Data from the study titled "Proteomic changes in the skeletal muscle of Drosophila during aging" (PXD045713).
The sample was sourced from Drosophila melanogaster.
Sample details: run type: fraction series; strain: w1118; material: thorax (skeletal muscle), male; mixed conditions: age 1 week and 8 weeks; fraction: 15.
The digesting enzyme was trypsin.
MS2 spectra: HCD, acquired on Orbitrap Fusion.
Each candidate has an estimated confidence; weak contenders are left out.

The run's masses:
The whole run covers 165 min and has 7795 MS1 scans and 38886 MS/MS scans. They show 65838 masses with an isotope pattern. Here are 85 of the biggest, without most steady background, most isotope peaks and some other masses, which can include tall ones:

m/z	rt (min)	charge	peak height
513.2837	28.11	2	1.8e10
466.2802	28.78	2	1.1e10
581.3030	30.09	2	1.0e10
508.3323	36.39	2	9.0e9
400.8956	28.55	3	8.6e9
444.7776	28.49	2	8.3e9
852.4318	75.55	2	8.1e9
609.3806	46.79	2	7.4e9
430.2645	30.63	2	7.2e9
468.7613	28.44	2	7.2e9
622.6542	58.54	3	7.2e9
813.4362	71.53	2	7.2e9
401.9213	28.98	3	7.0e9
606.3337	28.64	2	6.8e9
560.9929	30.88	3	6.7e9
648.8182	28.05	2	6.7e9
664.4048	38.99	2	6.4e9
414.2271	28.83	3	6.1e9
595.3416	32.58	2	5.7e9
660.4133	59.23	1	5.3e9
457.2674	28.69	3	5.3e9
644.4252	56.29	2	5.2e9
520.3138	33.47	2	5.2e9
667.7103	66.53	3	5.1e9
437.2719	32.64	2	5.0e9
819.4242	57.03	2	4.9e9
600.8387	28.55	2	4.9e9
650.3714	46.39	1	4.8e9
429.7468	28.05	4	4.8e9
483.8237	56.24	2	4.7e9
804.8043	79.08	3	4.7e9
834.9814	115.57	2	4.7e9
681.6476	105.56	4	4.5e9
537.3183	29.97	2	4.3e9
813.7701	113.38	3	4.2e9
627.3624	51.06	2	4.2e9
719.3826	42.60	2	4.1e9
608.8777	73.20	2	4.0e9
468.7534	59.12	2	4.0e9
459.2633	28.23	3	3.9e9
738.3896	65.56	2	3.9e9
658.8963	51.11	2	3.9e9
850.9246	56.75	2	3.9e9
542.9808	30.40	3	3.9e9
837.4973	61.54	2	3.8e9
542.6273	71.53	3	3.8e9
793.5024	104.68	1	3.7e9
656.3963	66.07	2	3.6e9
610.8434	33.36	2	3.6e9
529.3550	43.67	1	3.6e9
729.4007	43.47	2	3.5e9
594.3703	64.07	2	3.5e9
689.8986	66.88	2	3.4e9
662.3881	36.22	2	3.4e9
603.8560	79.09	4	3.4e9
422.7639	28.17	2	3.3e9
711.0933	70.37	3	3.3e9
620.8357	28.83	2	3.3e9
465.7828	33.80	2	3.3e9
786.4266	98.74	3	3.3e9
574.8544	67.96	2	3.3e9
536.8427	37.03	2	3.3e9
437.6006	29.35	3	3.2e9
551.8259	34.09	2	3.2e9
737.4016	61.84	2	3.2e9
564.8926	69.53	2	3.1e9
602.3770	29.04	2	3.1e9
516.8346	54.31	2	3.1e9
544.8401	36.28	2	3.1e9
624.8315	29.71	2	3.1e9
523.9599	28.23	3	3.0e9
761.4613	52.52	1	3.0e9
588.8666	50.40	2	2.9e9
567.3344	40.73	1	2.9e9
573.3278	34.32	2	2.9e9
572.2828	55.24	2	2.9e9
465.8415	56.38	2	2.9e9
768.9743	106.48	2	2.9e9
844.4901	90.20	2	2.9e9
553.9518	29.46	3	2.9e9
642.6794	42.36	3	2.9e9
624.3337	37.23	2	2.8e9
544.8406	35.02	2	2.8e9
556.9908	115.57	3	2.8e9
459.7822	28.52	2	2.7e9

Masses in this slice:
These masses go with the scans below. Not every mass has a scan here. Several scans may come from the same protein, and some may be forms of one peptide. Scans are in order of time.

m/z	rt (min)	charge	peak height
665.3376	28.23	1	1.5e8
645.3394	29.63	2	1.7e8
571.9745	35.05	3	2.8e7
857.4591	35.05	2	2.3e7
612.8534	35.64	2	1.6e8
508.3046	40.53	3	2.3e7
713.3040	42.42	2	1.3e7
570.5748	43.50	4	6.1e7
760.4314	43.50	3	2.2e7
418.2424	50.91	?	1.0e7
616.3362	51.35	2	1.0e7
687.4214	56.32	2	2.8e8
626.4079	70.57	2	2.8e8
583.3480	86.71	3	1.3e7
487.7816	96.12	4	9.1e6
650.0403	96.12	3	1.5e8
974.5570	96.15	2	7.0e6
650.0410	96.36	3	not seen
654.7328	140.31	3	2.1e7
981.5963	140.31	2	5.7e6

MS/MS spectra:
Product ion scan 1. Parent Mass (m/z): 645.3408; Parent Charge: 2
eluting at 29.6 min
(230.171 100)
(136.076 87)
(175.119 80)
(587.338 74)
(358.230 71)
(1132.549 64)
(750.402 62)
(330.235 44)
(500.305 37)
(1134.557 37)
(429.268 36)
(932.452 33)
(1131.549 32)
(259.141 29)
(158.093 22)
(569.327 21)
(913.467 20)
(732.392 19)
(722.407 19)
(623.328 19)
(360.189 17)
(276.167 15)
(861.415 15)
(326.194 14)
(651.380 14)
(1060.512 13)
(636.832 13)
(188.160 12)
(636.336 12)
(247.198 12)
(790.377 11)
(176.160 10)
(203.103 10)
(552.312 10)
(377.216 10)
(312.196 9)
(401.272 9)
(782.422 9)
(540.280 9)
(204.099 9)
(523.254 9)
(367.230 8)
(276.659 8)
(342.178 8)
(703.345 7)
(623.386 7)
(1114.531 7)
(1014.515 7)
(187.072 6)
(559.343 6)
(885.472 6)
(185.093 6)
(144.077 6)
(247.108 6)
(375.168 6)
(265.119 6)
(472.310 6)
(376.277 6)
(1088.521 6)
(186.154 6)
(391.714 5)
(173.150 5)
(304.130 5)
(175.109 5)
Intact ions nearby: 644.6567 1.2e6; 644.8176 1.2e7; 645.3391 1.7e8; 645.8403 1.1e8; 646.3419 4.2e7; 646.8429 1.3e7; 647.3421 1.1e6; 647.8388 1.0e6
Likeliest peptide: (tmt)-QAASYYTTR (0.99)
Source protein: 4-hydroxyphenylpyruvate dioxygenase (Hpd, Q9VPF3)
Peak annotations:
* 136.076 = imm. Y
* 158.093 = y1-NH3
* 175.109 = internal TT-CO
* 175.119 = y1
* 185.093 = internal TT-H2O
* 203.103 = internal TT
* 230.171 = tag ion
* 247.108 = internal YT-H2O
* 259.141 = y2-NH3
* 265.119 = internal YT
* 276.167 = y2
* 330.235 = a1
* 358.230 = b1
* 360.189 = y3-NH3
* 377.216 = y3
* 401.272 = a2
* 429.268 = b2
* 472.310 = a3
* 500.305 = b3
* 523.254 = y4-NH3
* 540.280 = y4
* 559.343 = a4
* 569.327 = b4-H2O
* 587.338 = b4
* 636.336 = parent-H2O²⁺
* 636.832 = parent-NH3²⁺
* 703.345 = y5
* 722.407 = a5
* 732.392 = b5-H2O
* 750.402 = b5
* 790.377 = y6
* 861.415 = y7
* 885.472 = a6
* 913.467 = b6
* 932.452 = y8
* 1014.515 = b7

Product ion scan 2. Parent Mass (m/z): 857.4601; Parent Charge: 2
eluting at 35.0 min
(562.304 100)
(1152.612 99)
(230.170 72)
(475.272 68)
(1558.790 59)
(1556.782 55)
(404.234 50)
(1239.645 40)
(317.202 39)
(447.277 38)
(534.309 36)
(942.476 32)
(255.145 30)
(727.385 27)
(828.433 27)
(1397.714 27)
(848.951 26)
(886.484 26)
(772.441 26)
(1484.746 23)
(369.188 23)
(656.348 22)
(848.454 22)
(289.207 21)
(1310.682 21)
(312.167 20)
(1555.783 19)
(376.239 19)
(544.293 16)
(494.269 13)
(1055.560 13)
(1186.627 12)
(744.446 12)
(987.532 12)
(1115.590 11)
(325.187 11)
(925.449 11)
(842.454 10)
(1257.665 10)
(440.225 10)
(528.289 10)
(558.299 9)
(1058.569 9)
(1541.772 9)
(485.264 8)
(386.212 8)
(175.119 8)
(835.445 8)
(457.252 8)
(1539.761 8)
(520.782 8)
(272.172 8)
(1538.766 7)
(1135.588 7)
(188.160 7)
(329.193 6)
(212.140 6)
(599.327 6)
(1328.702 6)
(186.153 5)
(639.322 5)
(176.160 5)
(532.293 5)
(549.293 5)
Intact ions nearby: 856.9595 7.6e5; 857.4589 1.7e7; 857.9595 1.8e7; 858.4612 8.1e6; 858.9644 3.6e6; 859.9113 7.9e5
Likeliest peptide: (tmt)-SSASPLNTAGAAAGGPR (0.99)
Source protein: Uncharacterized protein, isoform T (10737, B7YZL3)
Peak annotations:
* 175.119 = y1
* 230.170 = tag ion
* 255.145 = y2-NH3
* 272.172 = y2
* 289.207 = a1
* 312.167 = y3-NH3
* 317.202 = b1
* 325.187 = internal PLN
* 329.193 = y3
* 369.188 = y4-NH3
* 376.239 = a2
* 386.212 = y4
* 404.234 = b2
* 440.225 = y5-NH3
* 447.277 = a3
* 457.252 = y5
* 475.272 = b3
* 528.289 = y6
* 534.309 = a4
* 544.293 = b4-H2O
* 562.304 = b4
* 599.327 = y7
* 639.322 = y8-NH3
* 656.348 = y8
* 727.385 = y9
* 744.446 = a6
* 772.441 = b6
* 828.433 = y10
* 848.454 = parent-H2O²⁺
* 848.951 = parent-NH3²⁺
* 886.484 = b7
* 925.449 = y11-NH3
* 942.476 = y11
* 987.532 = b8
* 1055.560 = y12
* 1058.569 = b9
* 1115.590 = b10
* 1135.588 = y13-NH3
* 1152.612 = y13
* 1186.627 = b11
* 1239.645 = y14
* 1257.665 = b12
* 1310.682 = y15
* 1328.702 = b13
* 1397.714 = y16

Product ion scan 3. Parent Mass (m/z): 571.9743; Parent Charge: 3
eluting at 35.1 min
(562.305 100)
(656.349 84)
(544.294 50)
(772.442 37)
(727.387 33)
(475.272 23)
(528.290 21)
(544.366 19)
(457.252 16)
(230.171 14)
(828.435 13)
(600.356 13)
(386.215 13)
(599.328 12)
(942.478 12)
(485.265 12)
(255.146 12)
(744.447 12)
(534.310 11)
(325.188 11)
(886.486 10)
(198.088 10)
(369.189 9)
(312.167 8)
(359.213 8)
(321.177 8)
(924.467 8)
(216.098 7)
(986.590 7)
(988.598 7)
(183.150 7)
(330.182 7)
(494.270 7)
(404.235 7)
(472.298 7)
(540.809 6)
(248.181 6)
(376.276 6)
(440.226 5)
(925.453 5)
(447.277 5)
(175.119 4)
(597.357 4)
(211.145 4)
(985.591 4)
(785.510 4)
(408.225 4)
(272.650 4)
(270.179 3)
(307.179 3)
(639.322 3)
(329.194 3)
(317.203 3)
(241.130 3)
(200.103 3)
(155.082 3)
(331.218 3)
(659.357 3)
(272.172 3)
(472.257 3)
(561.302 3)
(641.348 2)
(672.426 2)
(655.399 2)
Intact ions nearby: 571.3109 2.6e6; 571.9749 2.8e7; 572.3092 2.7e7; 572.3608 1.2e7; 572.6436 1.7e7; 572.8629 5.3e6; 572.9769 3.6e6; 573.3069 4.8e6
The same neutral mass as scan 2, at another charge and at about the same time. The peaks in common include that scan's y4, y5, y6, y7, y8, y9, y10 and y11.
Likeliest peptide: (tmt)-SSASPLNTAGAAAGGPR (0.99)
Source protein: Uncharacterized protein, isoform T (10737, B7YZL3)
Peak annotations:
* 155.082 = internal GP
* 175.119 = y1
* 183.150 = internal PL-CO
* 198.088 = internal NT-H2O
* 200.103 = internal AGA
* 211.145 = internal PL
* 216.098 = internal NT
* 230.171 = tag ion
* 255.146 = y2-NH3
* 272.172 = y2
* 312.167 = y3-NH3
* 317.203 = b1
* 325.188 = internal PLN
* 329.194 = y3
* 369.189 = y4-NH3
* 386.215 = y4
* 404.235 = b2
* 440.226 = y5-NH3
* 447.277 = a3
* 457.252 = y5
* 475.272 = b3
* 528.290 = y6
* 534.310 = a4
* 544.294 = b4-H2O
* 562.305 = b4
* 599.328 = y7
* 639.322 = y8-NH3
* 641.348 = b5-H2O
* 656.349 = y8
* 659.357 = b5
* 727.387 = y9
* 744.447 = a6
* 772.442 = b6
* 828.435 = y10
* 886.486 = b7
* 924.467 = y11-H2O
* 925.453 = y11-NH3
* 942.478 = y11

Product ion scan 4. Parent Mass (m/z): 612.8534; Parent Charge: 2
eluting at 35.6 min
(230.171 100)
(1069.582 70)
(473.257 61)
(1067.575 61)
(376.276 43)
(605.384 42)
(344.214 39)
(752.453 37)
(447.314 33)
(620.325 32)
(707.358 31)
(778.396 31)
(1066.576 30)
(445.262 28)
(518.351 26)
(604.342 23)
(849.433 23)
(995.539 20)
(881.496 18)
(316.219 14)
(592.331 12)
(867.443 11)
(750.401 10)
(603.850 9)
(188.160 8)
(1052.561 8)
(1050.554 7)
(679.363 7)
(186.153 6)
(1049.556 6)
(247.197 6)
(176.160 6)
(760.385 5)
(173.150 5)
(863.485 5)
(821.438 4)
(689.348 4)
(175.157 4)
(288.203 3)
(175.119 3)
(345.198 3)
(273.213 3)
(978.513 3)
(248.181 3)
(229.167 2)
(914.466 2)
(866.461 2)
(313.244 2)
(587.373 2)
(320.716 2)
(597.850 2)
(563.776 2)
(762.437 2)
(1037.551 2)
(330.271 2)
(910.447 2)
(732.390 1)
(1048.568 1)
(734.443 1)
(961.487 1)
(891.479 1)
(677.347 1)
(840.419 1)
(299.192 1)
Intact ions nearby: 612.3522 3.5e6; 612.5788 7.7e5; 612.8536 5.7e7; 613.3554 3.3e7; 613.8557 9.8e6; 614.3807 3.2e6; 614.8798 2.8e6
Likeliest peptide: (tmt)-NEFSAAK(tmt) (0.99)
Source protein: GH04973p (Dmel\CG10194, Q9VIV6)
Peak annotations:
* 230.171 = tag ion
* 316.219 = a1
* 344.214 = b1
* 376.276 = y1
* 445.262 = a2
* 447.314 = y2
* 473.257 = b2
* 518.351 = y3
* 587.373 = y4-H2O
* 592.331 = a3
* 603.850 = parent-H2O²⁺
* 604.342 = parent-NH3²⁺
* 605.384 = y4
* 620.325 = b3
* 679.363 = a4
* 689.348 = b4-H2O
* 707.358 = b4
* 734.443 = y5-H2O
* 750.401 = a5
* 752.453 = y5
* 760.385 = b5-H2O
* 778.396 = b5
* 821.438 = a6
* 849.433 = b6
* 863.485 = y6-H2O
* 881.496 = y6

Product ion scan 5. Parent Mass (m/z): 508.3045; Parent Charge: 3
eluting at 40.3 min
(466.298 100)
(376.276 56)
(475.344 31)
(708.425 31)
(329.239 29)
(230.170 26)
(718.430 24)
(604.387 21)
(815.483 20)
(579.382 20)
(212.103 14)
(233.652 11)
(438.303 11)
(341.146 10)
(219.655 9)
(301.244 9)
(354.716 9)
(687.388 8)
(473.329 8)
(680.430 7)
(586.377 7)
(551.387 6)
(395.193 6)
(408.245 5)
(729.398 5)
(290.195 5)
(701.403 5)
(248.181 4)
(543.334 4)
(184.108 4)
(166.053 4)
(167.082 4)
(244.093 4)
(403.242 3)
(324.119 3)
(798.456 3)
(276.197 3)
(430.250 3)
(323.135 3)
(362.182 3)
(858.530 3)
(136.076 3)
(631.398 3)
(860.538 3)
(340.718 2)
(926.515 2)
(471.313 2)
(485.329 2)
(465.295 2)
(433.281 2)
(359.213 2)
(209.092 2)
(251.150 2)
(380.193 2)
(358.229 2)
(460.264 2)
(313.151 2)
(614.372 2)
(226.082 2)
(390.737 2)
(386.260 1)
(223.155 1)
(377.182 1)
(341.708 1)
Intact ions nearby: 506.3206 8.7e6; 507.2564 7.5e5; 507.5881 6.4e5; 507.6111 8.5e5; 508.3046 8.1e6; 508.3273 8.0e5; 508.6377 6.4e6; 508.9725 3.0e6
Likeliest peptide: (tmt)-VHIEPNEVK(tmt) (0.99)
Source protein: GH04973p (Dmel\CG10194, Q9VIV6)
Peak annotations:
* 184.108 = internal PN-CO
* 212.103 = internal PN
* 223.155 = internal HI-CO
* 226.082 = internal NE-H2O
* 230.170 = tag ion
* 233.652 = b2²⁺
* 244.093 = internal NE
* 251.150 = internal HI
* 290.195 = b3²⁺
* 301.244 = a1
* 323.135 = internal EPN-H2O
* 329.239 = b1
* 341.146 = internal EPN
* 354.716 = b4²⁺
* 362.182 = internal HIE-H2O
* 376.276 = y1
* 380.193 = internal HIE
* 403.242 = b5²⁺
* 408.245 = y5²⁺
* 438.303 = a2
* 460.264 = b6²⁺
* 466.298 = b2
* 475.344 = y2
* 551.387 = a3
* 579.382 = b3
* 586.377 = y3-H2O
* 604.387 = y3
* 680.430 = a4
* 701.403 = y4-NH3
* 708.425 = b4
* 718.430 = y4
* 798.456 = y5-NH3
* 815.483 = y5
* 926.515 = y6-H2O

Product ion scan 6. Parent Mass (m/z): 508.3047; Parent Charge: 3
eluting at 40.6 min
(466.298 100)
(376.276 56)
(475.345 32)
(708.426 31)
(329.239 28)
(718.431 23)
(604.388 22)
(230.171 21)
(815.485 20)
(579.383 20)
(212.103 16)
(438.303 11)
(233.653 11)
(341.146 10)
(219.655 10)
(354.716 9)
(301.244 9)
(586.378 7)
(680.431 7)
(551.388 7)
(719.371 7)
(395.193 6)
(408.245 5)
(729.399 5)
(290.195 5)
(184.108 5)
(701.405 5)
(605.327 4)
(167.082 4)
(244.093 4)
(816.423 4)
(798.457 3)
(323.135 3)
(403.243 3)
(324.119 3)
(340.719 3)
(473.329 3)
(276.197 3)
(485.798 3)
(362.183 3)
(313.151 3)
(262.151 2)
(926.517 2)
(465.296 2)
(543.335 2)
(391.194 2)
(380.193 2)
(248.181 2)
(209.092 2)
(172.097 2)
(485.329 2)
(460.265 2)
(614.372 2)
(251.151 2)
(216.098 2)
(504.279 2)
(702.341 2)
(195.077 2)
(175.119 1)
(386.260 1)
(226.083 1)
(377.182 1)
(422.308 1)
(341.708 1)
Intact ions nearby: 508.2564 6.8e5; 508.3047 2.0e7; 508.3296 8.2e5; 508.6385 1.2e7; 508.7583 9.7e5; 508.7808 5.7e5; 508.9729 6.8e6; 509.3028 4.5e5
The same precursor as scan 5 and at about the same time. Recurring here: that scan's b5²⁺, b6²⁺, y1, y2, y3, y4, y5 and y5²⁺.
Likeliest peptide: (tmt)-VHIEPNEVK(tmt) (0.99)
Source protein: GH04973p (Dmel\CG10194, Q9VIV6)
Peak annotations:
* 184.108 = internal PN-CO
* 212.103 = internal PN
* 216.098 = internal NE-CO
* 226.083 = internal NE-H2O
* 230.171 = tag ion
* 233.653 = b2²⁺
* 244.093 = internal NE
* 251.151 = internal HI
* 290.195 = b3²⁺
* 301.244 = a1
* 323.135 = internal EPN-H2O
* 329.239 = b1
* 341.146 = internal EPN
* 354.716 = b4²⁺
* 362.183 = internal HIE-H2O
* 376.276 = y1
* 380.193 = internal HIE
* 403.243 = b5²⁺
* 408.245 = y5²⁺
* 438.303 = a2
* 460.265 = b6²⁺
* 466.298 = b2
* 475.345 = y2
* 551.388 = a3
* 579.383 = b3
* 586.378 = y3-H2O
* 604.388 = y3
* 680.431 = a4
* 701.405 = y4-NH3
* 708.426 = b4
* 718.431 = y4
* 798.457 = y5-NH3
* 815.485 = y5
* 926.517 = y6-H2O

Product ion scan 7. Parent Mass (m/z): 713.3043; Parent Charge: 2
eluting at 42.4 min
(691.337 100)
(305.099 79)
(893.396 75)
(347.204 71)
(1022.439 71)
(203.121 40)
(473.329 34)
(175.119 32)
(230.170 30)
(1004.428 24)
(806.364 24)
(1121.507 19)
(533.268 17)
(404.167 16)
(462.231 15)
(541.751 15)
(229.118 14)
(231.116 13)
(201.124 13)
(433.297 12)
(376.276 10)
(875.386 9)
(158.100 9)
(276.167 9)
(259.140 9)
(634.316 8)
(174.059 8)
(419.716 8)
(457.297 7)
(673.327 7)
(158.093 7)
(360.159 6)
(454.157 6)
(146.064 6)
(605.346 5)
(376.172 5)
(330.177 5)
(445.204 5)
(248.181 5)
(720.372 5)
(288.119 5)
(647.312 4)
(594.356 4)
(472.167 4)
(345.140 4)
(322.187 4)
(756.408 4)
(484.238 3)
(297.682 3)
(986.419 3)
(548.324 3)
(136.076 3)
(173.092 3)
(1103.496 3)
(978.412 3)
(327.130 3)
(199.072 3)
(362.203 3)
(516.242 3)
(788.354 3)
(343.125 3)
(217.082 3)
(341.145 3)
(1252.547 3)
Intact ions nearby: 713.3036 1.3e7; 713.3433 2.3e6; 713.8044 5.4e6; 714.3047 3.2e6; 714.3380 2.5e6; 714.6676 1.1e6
Likeliest peptide: (ac)-MMVESDGTADATR (0.99)
Source protein: Sorting nexin-3 (Snx3, Q9VG51)
Peak annotations:
* 146.064 = a1
* 158.093 = y1-NH3
* 173.092 = internal TA
* 174.059 = b1
* 175.119 = y1
* 199.072 = internal ES-H2O
* 201.124 = internal VE-CO
* 203.121 = internal MV-CO
* 217.082 = internal ES
* 229.118 = internal VE
* 231.116 = internal MV
* 259.140 = y2-NH3
* 276.167 = y2
* 288.119 = internal TAD
* 305.099 = b2
* 330.177 = y3-NH3
* 345.140 = internal DGTA
* 347.204 = y3
* 360.159 = internal MVE
* 376.172 = a3
* 404.167 = b3
* 445.204 = y4-NH3
* 462.231 = y4
* 516.242 = y5-NH3
* 533.268 = y5
* 634.316 = y6
* 673.327 = y7-H2O
* 691.337 = y7
* 788.354 = y8-H2O
* 806.364 = y8
* 875.386 = y9-H2O
* 893.396 = y9
* 1004.428 = y10-H2O
* 1022.439 = y10
* 1103.496 = y11-H2O
* 1121.507 = y11
* 1252.547 = y12

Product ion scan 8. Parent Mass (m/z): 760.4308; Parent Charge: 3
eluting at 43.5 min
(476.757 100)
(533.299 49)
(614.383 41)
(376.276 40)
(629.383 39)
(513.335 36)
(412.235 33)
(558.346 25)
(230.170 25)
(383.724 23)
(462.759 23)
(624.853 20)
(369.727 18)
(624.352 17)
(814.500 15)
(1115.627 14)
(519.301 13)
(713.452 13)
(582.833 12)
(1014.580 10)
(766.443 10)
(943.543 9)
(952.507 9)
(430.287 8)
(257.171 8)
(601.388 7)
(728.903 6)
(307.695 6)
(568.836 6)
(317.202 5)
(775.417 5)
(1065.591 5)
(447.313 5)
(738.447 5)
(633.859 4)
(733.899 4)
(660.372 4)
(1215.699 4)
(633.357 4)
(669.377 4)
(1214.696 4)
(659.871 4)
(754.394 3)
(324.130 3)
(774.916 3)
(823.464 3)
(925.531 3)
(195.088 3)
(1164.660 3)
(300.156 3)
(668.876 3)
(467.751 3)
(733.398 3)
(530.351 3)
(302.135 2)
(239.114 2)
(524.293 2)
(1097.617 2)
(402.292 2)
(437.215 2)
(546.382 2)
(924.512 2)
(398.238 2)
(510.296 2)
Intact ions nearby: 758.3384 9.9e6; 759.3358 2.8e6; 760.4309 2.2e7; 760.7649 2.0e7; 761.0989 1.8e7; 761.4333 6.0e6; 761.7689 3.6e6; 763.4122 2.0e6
Likeliest peptide: (tmt)-SIQAHGELVTAETVTHK(tmt) (0.99)
Source protein: Phenylalanine--tRNA ligase alpha subunit (alpha-PheRS, Q9W3J5)
Peak annotations:
* 195.088 = internal HG
* 230.170 = tag ion
* 239.114 = internal TH
* 257.171 = y2²⁺
* 300.156 = internal GEL
* 302.135 = internal TAE
* 307.695 = y3²⁺
* 317.202 = b1
* 324.130 = internal HGE
* 376.276 = y1
* 383.724 = b5²⁺
* 402.292 = a2
* 412.235 = b6²⁺
* 430.287 = b2
* 437.215 = internal HGEL
* 467.751 = b7-H2O²⁺
* 476.757 = b7²⁺
* 513.335 = y2
* 524.293 = b8-H2O²⁺
* 530.351 = a3
* 533.299 = b8²⁺
* 558.346 = b3
* 582.833 = b9²⁺
* 601.388 = a4
* 614.383 = y3
* 624.352 = b10-H2O²⁺
* 624.853 = b10-H2O²⁺ M+1
* 629.383 = b4
* 633.357 = b10²⁺
* 633.859 = b10²⁺ M+1
* 659.871 = b11-H2O²⁺
* 660.372 = b11-H2O²⁺ M+1
* 668.876 = b11²⁺
* 669.377 = b11²⁺ M+1
* 713.452 = y4
* 733.398 = b12²⁺
* 733.899 = b12²⁺ M+1
* 738.447 = a5
* 766.443 = b5
* 774.916 = b13-H2O²⁺
* 775.417 = b13-H2O²⁺ M+1
* 814.500 = y5
* 823.464 = b6
* 924.512 = a7
* 925.531 = y6-H2O
* 943.543 = y6
* 952.507 = b7
* 1014.580 = y7
* 1065.591 = b8
* 1097.617 = y8-H2O
* 1115.627 = y8
* 1164.660 = b9
* 1214.696 = y9
* 1215.699 = y9 M+1

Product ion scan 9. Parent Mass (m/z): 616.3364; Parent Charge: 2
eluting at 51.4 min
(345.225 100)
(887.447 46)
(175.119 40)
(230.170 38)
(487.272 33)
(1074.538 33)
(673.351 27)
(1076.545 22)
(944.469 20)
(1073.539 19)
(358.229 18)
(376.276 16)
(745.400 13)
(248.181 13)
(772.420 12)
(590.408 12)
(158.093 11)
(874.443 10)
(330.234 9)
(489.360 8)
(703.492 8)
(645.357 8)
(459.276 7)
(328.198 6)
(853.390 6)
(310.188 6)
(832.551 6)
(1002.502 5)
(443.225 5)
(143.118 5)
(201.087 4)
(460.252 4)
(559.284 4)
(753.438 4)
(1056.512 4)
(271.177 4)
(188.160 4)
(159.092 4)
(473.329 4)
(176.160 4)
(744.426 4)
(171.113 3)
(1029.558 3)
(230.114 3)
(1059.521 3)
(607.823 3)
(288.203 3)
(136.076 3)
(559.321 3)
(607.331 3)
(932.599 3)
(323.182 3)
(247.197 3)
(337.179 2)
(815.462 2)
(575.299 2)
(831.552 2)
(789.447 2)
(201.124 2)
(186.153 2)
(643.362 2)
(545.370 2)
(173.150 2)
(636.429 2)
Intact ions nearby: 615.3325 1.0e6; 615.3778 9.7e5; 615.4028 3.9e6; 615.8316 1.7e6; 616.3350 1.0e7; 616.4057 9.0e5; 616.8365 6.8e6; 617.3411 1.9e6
Likeliest peptide: (tmt)-QEWVDGLR (0.99)
Source protein: RH55218p (CG9205, Q8IGC7)
Peak annotations:
* 143.118 = internal GL-CO
* 158.093 = y1-NH3
* 159.092 = imm. W
* 171.113 = internal GL
* 175.119 = y1
* 230.170 = tag ion
* 271.177 = y2-NH3
* 288.203 = y2
* 328.198 = y3-NH3
* 330.234 = a1
* 345.225 = y3
* 358.229 = b1
* 443.225 = y4-NH3
* 459.276 = a2
* 460.252 = y4
* 487.272 = b2
* 559.321 = y5
* 607.331 = parent-H2O²⁺
* 607.823 = parent-NH3²⁺
* 645.357 = a3
* 673.351 = b3
* 744.426 = a4
* 745.400 = y6
* 772.420 = b4
* 874.443 = y7
* 887.447 = b5
* 944.469 = b6

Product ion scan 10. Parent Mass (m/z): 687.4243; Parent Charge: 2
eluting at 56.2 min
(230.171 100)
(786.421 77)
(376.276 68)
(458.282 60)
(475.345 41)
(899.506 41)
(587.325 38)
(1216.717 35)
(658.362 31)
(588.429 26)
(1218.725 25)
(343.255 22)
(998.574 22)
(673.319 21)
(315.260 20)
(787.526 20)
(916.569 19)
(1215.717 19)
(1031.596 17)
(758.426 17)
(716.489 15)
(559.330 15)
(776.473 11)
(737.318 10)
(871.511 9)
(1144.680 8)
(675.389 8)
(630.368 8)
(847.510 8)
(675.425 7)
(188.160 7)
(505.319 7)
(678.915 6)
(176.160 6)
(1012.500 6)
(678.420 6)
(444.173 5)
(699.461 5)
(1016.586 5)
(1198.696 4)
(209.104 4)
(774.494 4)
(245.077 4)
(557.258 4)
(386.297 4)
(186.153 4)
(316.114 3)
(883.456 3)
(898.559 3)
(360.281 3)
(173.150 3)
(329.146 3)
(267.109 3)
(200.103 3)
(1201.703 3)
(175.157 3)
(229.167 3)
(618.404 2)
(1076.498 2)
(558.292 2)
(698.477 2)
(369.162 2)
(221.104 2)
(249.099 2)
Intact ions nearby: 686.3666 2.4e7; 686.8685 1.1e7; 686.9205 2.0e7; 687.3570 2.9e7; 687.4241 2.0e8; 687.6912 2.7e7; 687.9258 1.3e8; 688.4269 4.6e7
Likeliest peptide: (tmt)-LDEAQIVK(tmt) (0.99)
Source protein: Protein windpipe (wdp, Q9W266)
Peak annotations:
* 200.103 = internal AQ
* 230.171 = tag ion
* 245.077 = internal DE
* 315.260 = a1
* 316.114 = internal DEA
* 329.146 = internal EAQ
* 343.255 = b1
* 376.276 = y1
* 444.173 = internal DEAQ
* 458.282 = b2
* 475.345 = y2
* 559.330 = a3
* 587.325 = b3
* 588.429 = y3
* 630.368 = a4
* 658.362 = b4
* 678.420 = parent-H2O²⁺
* 678.915 = parent-NH3²⁺
* 698.477 = y4-H2O
* 699.461 = y4-NH3
* 716.489 = y4
* 758.426 = a5
* 786.421 = b5
* 787.526 = y5
* 871.511 = a6
* 898.559 = y6-H2O
* 899.506 = b6
* 916.569 = y6
* 998.574 = b7
* 1031.596 = y7
Probable co-eluting peptide: (tmt)-MM(ox)NDPLEHATGIEK(tmt) [z=3] - y2 505.319, y3 618.404, y4 675.425, b4 737.318, y5 776.473, y6 847.510, b7 1076.498

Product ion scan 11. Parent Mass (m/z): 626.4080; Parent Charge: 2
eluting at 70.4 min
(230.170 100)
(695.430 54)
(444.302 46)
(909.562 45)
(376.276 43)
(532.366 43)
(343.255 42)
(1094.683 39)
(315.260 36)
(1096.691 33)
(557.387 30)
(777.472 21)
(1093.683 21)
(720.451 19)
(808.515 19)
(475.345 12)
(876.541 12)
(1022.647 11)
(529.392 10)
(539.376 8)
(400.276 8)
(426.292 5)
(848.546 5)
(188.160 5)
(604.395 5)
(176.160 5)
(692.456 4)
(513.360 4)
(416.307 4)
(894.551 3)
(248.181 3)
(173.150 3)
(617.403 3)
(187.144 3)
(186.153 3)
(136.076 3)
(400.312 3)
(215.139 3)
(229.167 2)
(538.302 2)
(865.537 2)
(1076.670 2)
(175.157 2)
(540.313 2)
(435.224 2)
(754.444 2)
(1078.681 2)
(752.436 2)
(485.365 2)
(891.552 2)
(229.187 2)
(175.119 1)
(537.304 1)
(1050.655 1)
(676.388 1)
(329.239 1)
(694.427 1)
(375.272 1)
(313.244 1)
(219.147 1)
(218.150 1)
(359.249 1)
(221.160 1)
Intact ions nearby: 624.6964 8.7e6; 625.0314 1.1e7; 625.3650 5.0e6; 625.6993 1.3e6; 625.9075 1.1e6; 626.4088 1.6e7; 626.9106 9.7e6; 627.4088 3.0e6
Likeliest peptide: (tmt)-ITIYGVK(tmt) (0.99)
Source protein: LD10016p (Dmel\CG2004, Q9W3C3)
Peak annotations:
* 136.076 = imm. Y
* 187.144 = internal TI-CO
* 215.139 = internal TI
* 230.170 = tag ion
* 315.260 = a1
* 343.255 = b1
* 359.249 = y1-NH3
* 376.276 = y1
* 416.307 = a2
* 426.292 = b2-H2O
* 435.224 = internal TIYG
* 444.302 = b2
* 475.345 = y2
* 529.392 = a3
* 532.366 = y3
* 539.376 = b3-H2O
* 557.387 = b3
* 617.403 = parent-H2O²⁺
* 692.456 = a4
* 695.430 = y4
* 720.451 = b4
* 777.472 = b5
* 808.515 = y5
* 848.546 = a6
* 876.541 = b6
* 891.552 = y6-H2O
* 909.562 = y6

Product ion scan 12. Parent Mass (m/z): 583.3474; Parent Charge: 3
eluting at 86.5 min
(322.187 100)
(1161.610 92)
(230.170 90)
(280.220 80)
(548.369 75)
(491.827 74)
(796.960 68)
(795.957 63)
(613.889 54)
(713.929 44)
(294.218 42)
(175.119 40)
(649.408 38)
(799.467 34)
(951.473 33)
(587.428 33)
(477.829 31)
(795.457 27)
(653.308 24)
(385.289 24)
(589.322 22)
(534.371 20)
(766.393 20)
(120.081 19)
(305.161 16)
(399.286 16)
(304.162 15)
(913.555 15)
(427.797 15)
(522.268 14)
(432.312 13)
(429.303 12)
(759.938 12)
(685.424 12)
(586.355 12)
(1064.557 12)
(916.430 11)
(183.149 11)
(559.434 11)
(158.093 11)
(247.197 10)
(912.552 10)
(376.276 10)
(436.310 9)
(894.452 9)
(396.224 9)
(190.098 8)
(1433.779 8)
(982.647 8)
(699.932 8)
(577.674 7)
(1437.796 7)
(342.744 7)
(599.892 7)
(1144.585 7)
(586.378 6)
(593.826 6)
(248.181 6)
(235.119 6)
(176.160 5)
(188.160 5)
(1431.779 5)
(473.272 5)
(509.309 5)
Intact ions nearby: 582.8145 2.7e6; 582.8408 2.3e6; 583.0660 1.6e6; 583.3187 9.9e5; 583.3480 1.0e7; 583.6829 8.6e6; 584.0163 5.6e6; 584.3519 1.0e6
Likeliest peptide: (tmt)-K(tmt)PLGQLMAEFR (0.99)
Source protein: Actin-related protein 2/3 complex subunit (Arpc1, O97182)
Peak annotations:
* 120.081 = imm. F
* 158.093 = y1-NH3
* 175.119 = y1
* 230.170 = tag ion
* 294.218 = b1²⁺
* 305.161 = y2-NH3
* 322.187 = y2
* 342.744 = b2²⁺
* 396.224 = internal PLGQ
* 399.286 = b3²⁺
* 427.797 = b4²⁺
* 491.827 = b5²⁺
* 509.309 = internal PLGQL
* 522.268 = y4
* 548.369 = b6²⁺
* 559.434 = a1
* 577.674 = parent-NH3³⁺
* 587.428 = b1
* 613.889 = b7²⁺
* 649.408 = b8²⁺
* 653.308 = y5
* 713.929 = b9²⁺
* 766.393 = y6
* 894.452 = y7
* 951.473 = y8
* 982.647 = b5
* 1064.557 = y9
* 1144.585 = y10-NH3
* 1161.610 = y10

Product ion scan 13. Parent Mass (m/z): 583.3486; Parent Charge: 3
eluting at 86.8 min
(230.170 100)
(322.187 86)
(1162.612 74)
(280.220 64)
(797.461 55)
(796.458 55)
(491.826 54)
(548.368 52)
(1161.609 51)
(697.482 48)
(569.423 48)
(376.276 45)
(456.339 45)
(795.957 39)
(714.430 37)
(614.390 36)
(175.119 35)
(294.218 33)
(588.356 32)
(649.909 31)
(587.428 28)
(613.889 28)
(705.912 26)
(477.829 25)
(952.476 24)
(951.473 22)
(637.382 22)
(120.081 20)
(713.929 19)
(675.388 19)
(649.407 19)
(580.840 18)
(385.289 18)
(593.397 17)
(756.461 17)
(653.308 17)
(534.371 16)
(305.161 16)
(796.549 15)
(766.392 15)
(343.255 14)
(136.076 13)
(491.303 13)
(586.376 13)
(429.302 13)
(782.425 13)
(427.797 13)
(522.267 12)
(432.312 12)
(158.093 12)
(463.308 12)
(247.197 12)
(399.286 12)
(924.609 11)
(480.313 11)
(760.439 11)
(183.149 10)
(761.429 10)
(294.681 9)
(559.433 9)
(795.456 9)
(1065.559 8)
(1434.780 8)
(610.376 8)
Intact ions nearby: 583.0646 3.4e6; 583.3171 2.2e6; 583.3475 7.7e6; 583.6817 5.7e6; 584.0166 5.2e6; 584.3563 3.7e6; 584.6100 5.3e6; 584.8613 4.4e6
Same precursor as scan 12 and at about the same time. Shared peaks include scan 12's b9²⁺, y1, y2, y4, y5, y6, y8 and y10.
Likeliest peptide: (tmt)-K(tmt)PLGQLMAEFR (0.99)
Source protein: Actin-related protein 2/3 complex subunit (Arpc1, O97182)
Peak annotations:
* 120.081 = imm. F
* 158.093 = y1-NH3
* 175.119 = y1
* 230.170 = tag ion
* 294.218 = b1²⁺
* 305.161 = y2-NH3
* 322.187 = y2
* 399.286 = b3²⁺
* 427.797 = b4²⁺
* 491.826 = b5²⁺
* 522.267 = y4
* 548.368 = b6²⁺
* 559.433 = a1
* 587.428 = b1
* 613.889 = b7²⁺
* 614.390 = b7²⁺ M+1
* 649.407 = b8²⁺
* 653.308 = y5
* 713.929 = b9²⁺
* 766.392 = y6
* 951.473 = y8
* 952.476 = y8 M+1
* 1161.609 = y10

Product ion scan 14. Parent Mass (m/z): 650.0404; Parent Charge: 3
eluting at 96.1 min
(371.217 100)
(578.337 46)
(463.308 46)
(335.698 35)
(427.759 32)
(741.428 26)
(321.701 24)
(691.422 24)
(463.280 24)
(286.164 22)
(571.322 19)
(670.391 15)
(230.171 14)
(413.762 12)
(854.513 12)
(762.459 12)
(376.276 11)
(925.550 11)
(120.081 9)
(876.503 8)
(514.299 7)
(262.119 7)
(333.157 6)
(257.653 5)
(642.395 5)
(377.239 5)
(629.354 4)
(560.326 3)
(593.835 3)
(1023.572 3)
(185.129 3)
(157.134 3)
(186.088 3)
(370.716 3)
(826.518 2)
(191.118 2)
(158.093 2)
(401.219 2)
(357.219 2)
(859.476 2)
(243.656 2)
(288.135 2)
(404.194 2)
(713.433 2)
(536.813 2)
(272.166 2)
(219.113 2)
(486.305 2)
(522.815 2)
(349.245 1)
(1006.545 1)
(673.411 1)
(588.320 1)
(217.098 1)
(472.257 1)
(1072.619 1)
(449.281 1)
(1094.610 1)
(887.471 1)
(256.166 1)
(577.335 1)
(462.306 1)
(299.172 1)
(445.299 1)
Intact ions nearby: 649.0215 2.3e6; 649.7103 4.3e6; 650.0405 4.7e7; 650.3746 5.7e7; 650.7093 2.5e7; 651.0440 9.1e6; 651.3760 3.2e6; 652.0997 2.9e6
Likeliest peptide: (tmt)-FHGVALAFNALDSK(tmt) (0.99)
Source protein: LD10016p (Dmel\CG2004, Q9W3C3)
Peak annotations:
* 120.081 = imm. F
* 157.134 = internal AL-CO
* 158.093 = internal NA-CO
* 185.129 = internal AL
* 186.088 = internal NA
* 191.118 = internal AF-CO
* 219.113 = internal AF
* 230.171 = tag ion
* 256.166 = internal ALA
* 257.653 = b2²⁺
* 262.119 = internal FN
* 286.164 = b3²⁺
* 299.172 = internal NAL
* 333.157 = internal AFN
* 335.698 = b4²⁺
* 349.245 = a1
* 371.217 = b5²⁺
* 376.276 = y1
* 377.239 = b1
* 404.194 = internal AFNA
* 427.759 = b6²⁺
* 445.299 = y2-H2O
* 463.280 = b7²⁺
* 463.308 = y2
* 486.305 = a2
* 514.299 = b2
* 536.813 = b8²⁺
* 560.326 = y3-H2O
* 571.322 = b3
* 578.337 = y3
* 593.835 = b9²⁺
* 629.354 = b10²⁺
* 642.395 = a4
* 670.391 = b4
* 673.411 = y4-H2O
* 691.422 = y4
* 713.433 = a5
* 741.428 = b5
* 762.459 = y5
* 826.518 = a6
* 854.513 = b6
* 859.476 = y6-NH3
* 876.503 = y6
* 925.550 = b7
* 1006.545 = y7-NH3
* 1023.572 = y7
* 1072.619 = b8
* 1094.610 = y8

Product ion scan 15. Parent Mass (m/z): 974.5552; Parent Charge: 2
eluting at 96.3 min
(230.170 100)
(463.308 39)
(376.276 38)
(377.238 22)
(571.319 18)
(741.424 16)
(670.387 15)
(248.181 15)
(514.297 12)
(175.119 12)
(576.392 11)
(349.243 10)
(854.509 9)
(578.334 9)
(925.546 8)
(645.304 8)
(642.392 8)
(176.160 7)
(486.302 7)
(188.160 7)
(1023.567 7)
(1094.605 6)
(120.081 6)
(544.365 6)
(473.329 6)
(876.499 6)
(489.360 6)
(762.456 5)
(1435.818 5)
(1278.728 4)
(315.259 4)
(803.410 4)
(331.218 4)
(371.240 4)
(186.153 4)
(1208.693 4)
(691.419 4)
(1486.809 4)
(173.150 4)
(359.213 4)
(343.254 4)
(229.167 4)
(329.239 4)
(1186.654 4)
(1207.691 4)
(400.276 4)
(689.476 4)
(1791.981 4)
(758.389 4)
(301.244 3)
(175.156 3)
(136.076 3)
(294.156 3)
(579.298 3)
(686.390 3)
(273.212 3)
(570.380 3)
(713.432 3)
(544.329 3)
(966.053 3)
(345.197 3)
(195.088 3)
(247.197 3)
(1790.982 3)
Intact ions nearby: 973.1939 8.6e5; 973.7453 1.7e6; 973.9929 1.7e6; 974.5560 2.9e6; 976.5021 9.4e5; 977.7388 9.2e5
The same neutral mass as scan 14, in a different charge state and at about the same time. Recurring here: that scan's y1, y2, y3, y4, y5, y6, y7 and y8.
Likeliest peptide: (tmt)-FHGVALAFNALDSK(tmt) (0.99)
Source protein: LD10016p (Dmel\CG2004, Q9W3C3)
Peak annotations:
* 120.081 = imm. F
* 195.088 = internal HG
* 230.170 = tag ion
* 294.156 = internal HGV
* 349.243 = a1
* 376.276 = y1
* 377.238 = b1
* 463.308 = y2
* 486.302 = a2
* 514.297 = b2
* 571.319 = b3
* 578.334 = y3
* 642.392 = a4
* 670.387 = b4
* 691.419 = y4
* 713.432 = a5
* 741.424 = b5
* 762.456 = y5
* 854.509 = b6
* 876.499 = y6
* 925.546 = b7
* 1023.567 = y7
* 1094.605 = y8
* 1186.654 = b9
* 1207.691 = y9
* 1208.693 = y9 M+1
* 1278.728 = y10

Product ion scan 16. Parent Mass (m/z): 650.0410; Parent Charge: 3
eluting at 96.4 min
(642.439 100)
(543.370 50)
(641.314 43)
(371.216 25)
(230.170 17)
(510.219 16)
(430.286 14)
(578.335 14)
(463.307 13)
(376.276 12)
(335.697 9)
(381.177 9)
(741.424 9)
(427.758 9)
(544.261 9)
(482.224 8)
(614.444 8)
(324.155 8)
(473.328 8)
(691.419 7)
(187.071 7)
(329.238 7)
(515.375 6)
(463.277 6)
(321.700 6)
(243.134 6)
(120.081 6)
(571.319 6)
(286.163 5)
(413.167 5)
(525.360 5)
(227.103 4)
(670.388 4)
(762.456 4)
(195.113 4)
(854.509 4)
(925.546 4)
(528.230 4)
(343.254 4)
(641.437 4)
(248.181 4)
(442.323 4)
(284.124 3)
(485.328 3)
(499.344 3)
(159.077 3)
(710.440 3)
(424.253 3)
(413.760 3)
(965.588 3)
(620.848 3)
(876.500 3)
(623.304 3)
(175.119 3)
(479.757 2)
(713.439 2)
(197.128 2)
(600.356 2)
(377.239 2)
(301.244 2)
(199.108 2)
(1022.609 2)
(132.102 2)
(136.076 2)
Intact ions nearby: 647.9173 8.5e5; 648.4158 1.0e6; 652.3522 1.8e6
Same precursor as scan 14 and at about the same time. The peaks in common include scan 14's b7, b7²⁺, y1, y2, y3, y4, y5 and y6.
Likeliest peptide: (tmt)-FHGVALAFNALDSK(tmt) (0.99)
Source protein: LD10016p (Dmel\CG2004, Q9W3C3)
Peak annotations:
* 120.081 = imm. F
* 230.170 = tag ion
* 286.163 = b3²⁺
* 335.697 = b4²⁺
* 371.216 = b5²⁺
* 376.276 = y1
* 377.239 = b1
* 427.758 = b6²⁺
* 463.277 = b7²⁺
* 463.307 = y2
* 571.319 = b3
* 578.335 = y3
* 670.388 = b4
* 691.419 = y4
* 741.424 = b5
* 762.456 = y5
* 854.509 = b6
* 876.500 = y6
* 925.546 = b7

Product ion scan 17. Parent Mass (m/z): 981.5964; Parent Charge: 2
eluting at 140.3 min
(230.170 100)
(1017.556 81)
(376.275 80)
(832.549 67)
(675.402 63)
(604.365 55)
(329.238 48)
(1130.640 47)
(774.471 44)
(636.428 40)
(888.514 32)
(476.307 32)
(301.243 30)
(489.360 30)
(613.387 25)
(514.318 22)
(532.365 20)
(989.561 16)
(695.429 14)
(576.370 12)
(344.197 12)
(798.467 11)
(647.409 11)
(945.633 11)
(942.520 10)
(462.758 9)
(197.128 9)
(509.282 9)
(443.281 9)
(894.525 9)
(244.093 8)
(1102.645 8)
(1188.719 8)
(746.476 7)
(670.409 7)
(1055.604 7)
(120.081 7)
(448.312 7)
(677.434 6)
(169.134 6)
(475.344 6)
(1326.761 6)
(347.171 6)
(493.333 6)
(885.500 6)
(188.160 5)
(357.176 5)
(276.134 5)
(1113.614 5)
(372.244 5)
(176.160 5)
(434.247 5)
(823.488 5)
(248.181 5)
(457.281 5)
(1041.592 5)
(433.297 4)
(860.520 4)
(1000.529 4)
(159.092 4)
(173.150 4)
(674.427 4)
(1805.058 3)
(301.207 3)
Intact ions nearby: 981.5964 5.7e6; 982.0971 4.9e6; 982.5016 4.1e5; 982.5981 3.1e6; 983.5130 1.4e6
Likeliest peptide: (tmt)-VFQAVNELPVFLK(tmt) (0.99)
Source protein: Cytochrome c oxidase subunit 7A-like 2, isoform A (COX7AL2, Q6IHY5)
Peak annotations:
* 120.081 = imm. F
* 169.134 = internal PV-CO
* 197.128 = internal PV
* 230.170 = tag ion
* 244.093 = internal NE
* 276.134 = internal FQ
* 301.243 = a1
* 329.238 = b1
* 344.197 = internal PVF
* 347.171 = internal FQA
* 357.176 = internal NEL
* 376.275 = y1
* 448.312 = a2
* 457.281 = internal LPVF
* 476.307 = b2
* 489.360 = y2
* 576.370 = a3
* 604.365 = b3
* 636.428 = y3
* 647.409 = a4
* 675.402 = b4
* 746.476 = a5
* 774.471 = b5
* 832.549 = y5
* 860.520 = a6
* 888.514 = b6
* 945.633 = y6
* 989.561 = a7
* 1000.529 = b7-NH3
* 1017.556 = b7
* 1102.645 = a8
* 1113.614 = b8-NH3
* 1130.640 = b8
* 1188.719 = y8
* 1326.761 = b10

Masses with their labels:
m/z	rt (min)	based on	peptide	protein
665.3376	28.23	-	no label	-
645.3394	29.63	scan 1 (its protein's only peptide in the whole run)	(tmt)-QAASYYTTR	Hpd (rests on one peptide)
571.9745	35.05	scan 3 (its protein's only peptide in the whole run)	(tmt)-SSASPLNTAGAAAGGPR	Uncharacterized protein, isoform T (B7YZL3) (rests on one peptide)
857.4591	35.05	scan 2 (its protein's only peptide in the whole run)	(tmt)-SSASPLNTAGAAAGGPR	Uncharacterized protein, isoform T (B7YZL3) (rests on one peptide)
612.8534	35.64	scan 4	(tmt)-NEFSAAK(tmt)	GH04973p (Q9VIV6)
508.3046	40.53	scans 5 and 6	(tmt)-VHIEPNEVK(tmt)	GH04973p (Q9VIV6)
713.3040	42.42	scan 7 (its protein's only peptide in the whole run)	(ac)-MMVESDGTADATR	Snx3 (rests on one peptide)
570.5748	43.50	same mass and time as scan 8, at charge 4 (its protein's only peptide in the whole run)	(tmt)-SIQAHGELVTAETVTHK(tmt)	alpha-PheRS (rests on one peptide)
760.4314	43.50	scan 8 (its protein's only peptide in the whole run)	(tmt)-SIQAHGELVTAETVTHK(tmt)	alpha-PheRS (rests on one peptide)
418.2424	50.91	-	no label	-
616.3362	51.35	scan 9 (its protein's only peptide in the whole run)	(tmt)-QEWVDGLR	RH55218p (Q8IGC7) (rests on one peptide)
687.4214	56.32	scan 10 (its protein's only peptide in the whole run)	(tmt)-LDEAQIVK(tmt)	wdp (rests on one peptide)
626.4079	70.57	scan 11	(tmt)-ITIYGVK(tmt)	LD10016p (Q9W3C3)
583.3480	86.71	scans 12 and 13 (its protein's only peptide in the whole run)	(tmt)-K(tmt)PLGQLMAEFR	Arpc1 (rests on one peptide)
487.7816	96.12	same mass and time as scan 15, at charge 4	(tmt)-FHGVALAFNALDSK(tmt)	LD10016p (Q9W3C3)
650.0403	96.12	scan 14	(tmt)-FHGVALAFNALDSK(tmt)	LD10016p (Q9W3C3)
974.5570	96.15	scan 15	(tmt)-FHGVALAFNALDSK(tmt)	LD10016p (Q9W3C3)
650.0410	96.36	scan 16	(tmt)-FHGVALAFNALDSK(tmt)	LD10016p (Q9W3C3)
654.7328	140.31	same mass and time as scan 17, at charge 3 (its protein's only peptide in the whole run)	(tmt)-VFQAVNELPVFLK(tmt)	COX7AL2 (rests on one peptide)
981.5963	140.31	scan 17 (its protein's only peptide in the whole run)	(tmt)-VFQAVNELPVFLK(tmt)	COX7AL2 (rests on one peptide)

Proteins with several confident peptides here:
- Scans 4, 5 and 6: 2 peptides of GH04973p (Dmel\CG10194, Q9VIV6). These scans cover residues 71-77 and 206-214 of its 351 residues.
- Scans 11, 14, 15 and 16: 2 peptides of LD10016p (Dmel\CG2004, Q9W3C3). These scans cover residues 53-59 and 176-189 of its 425 residues.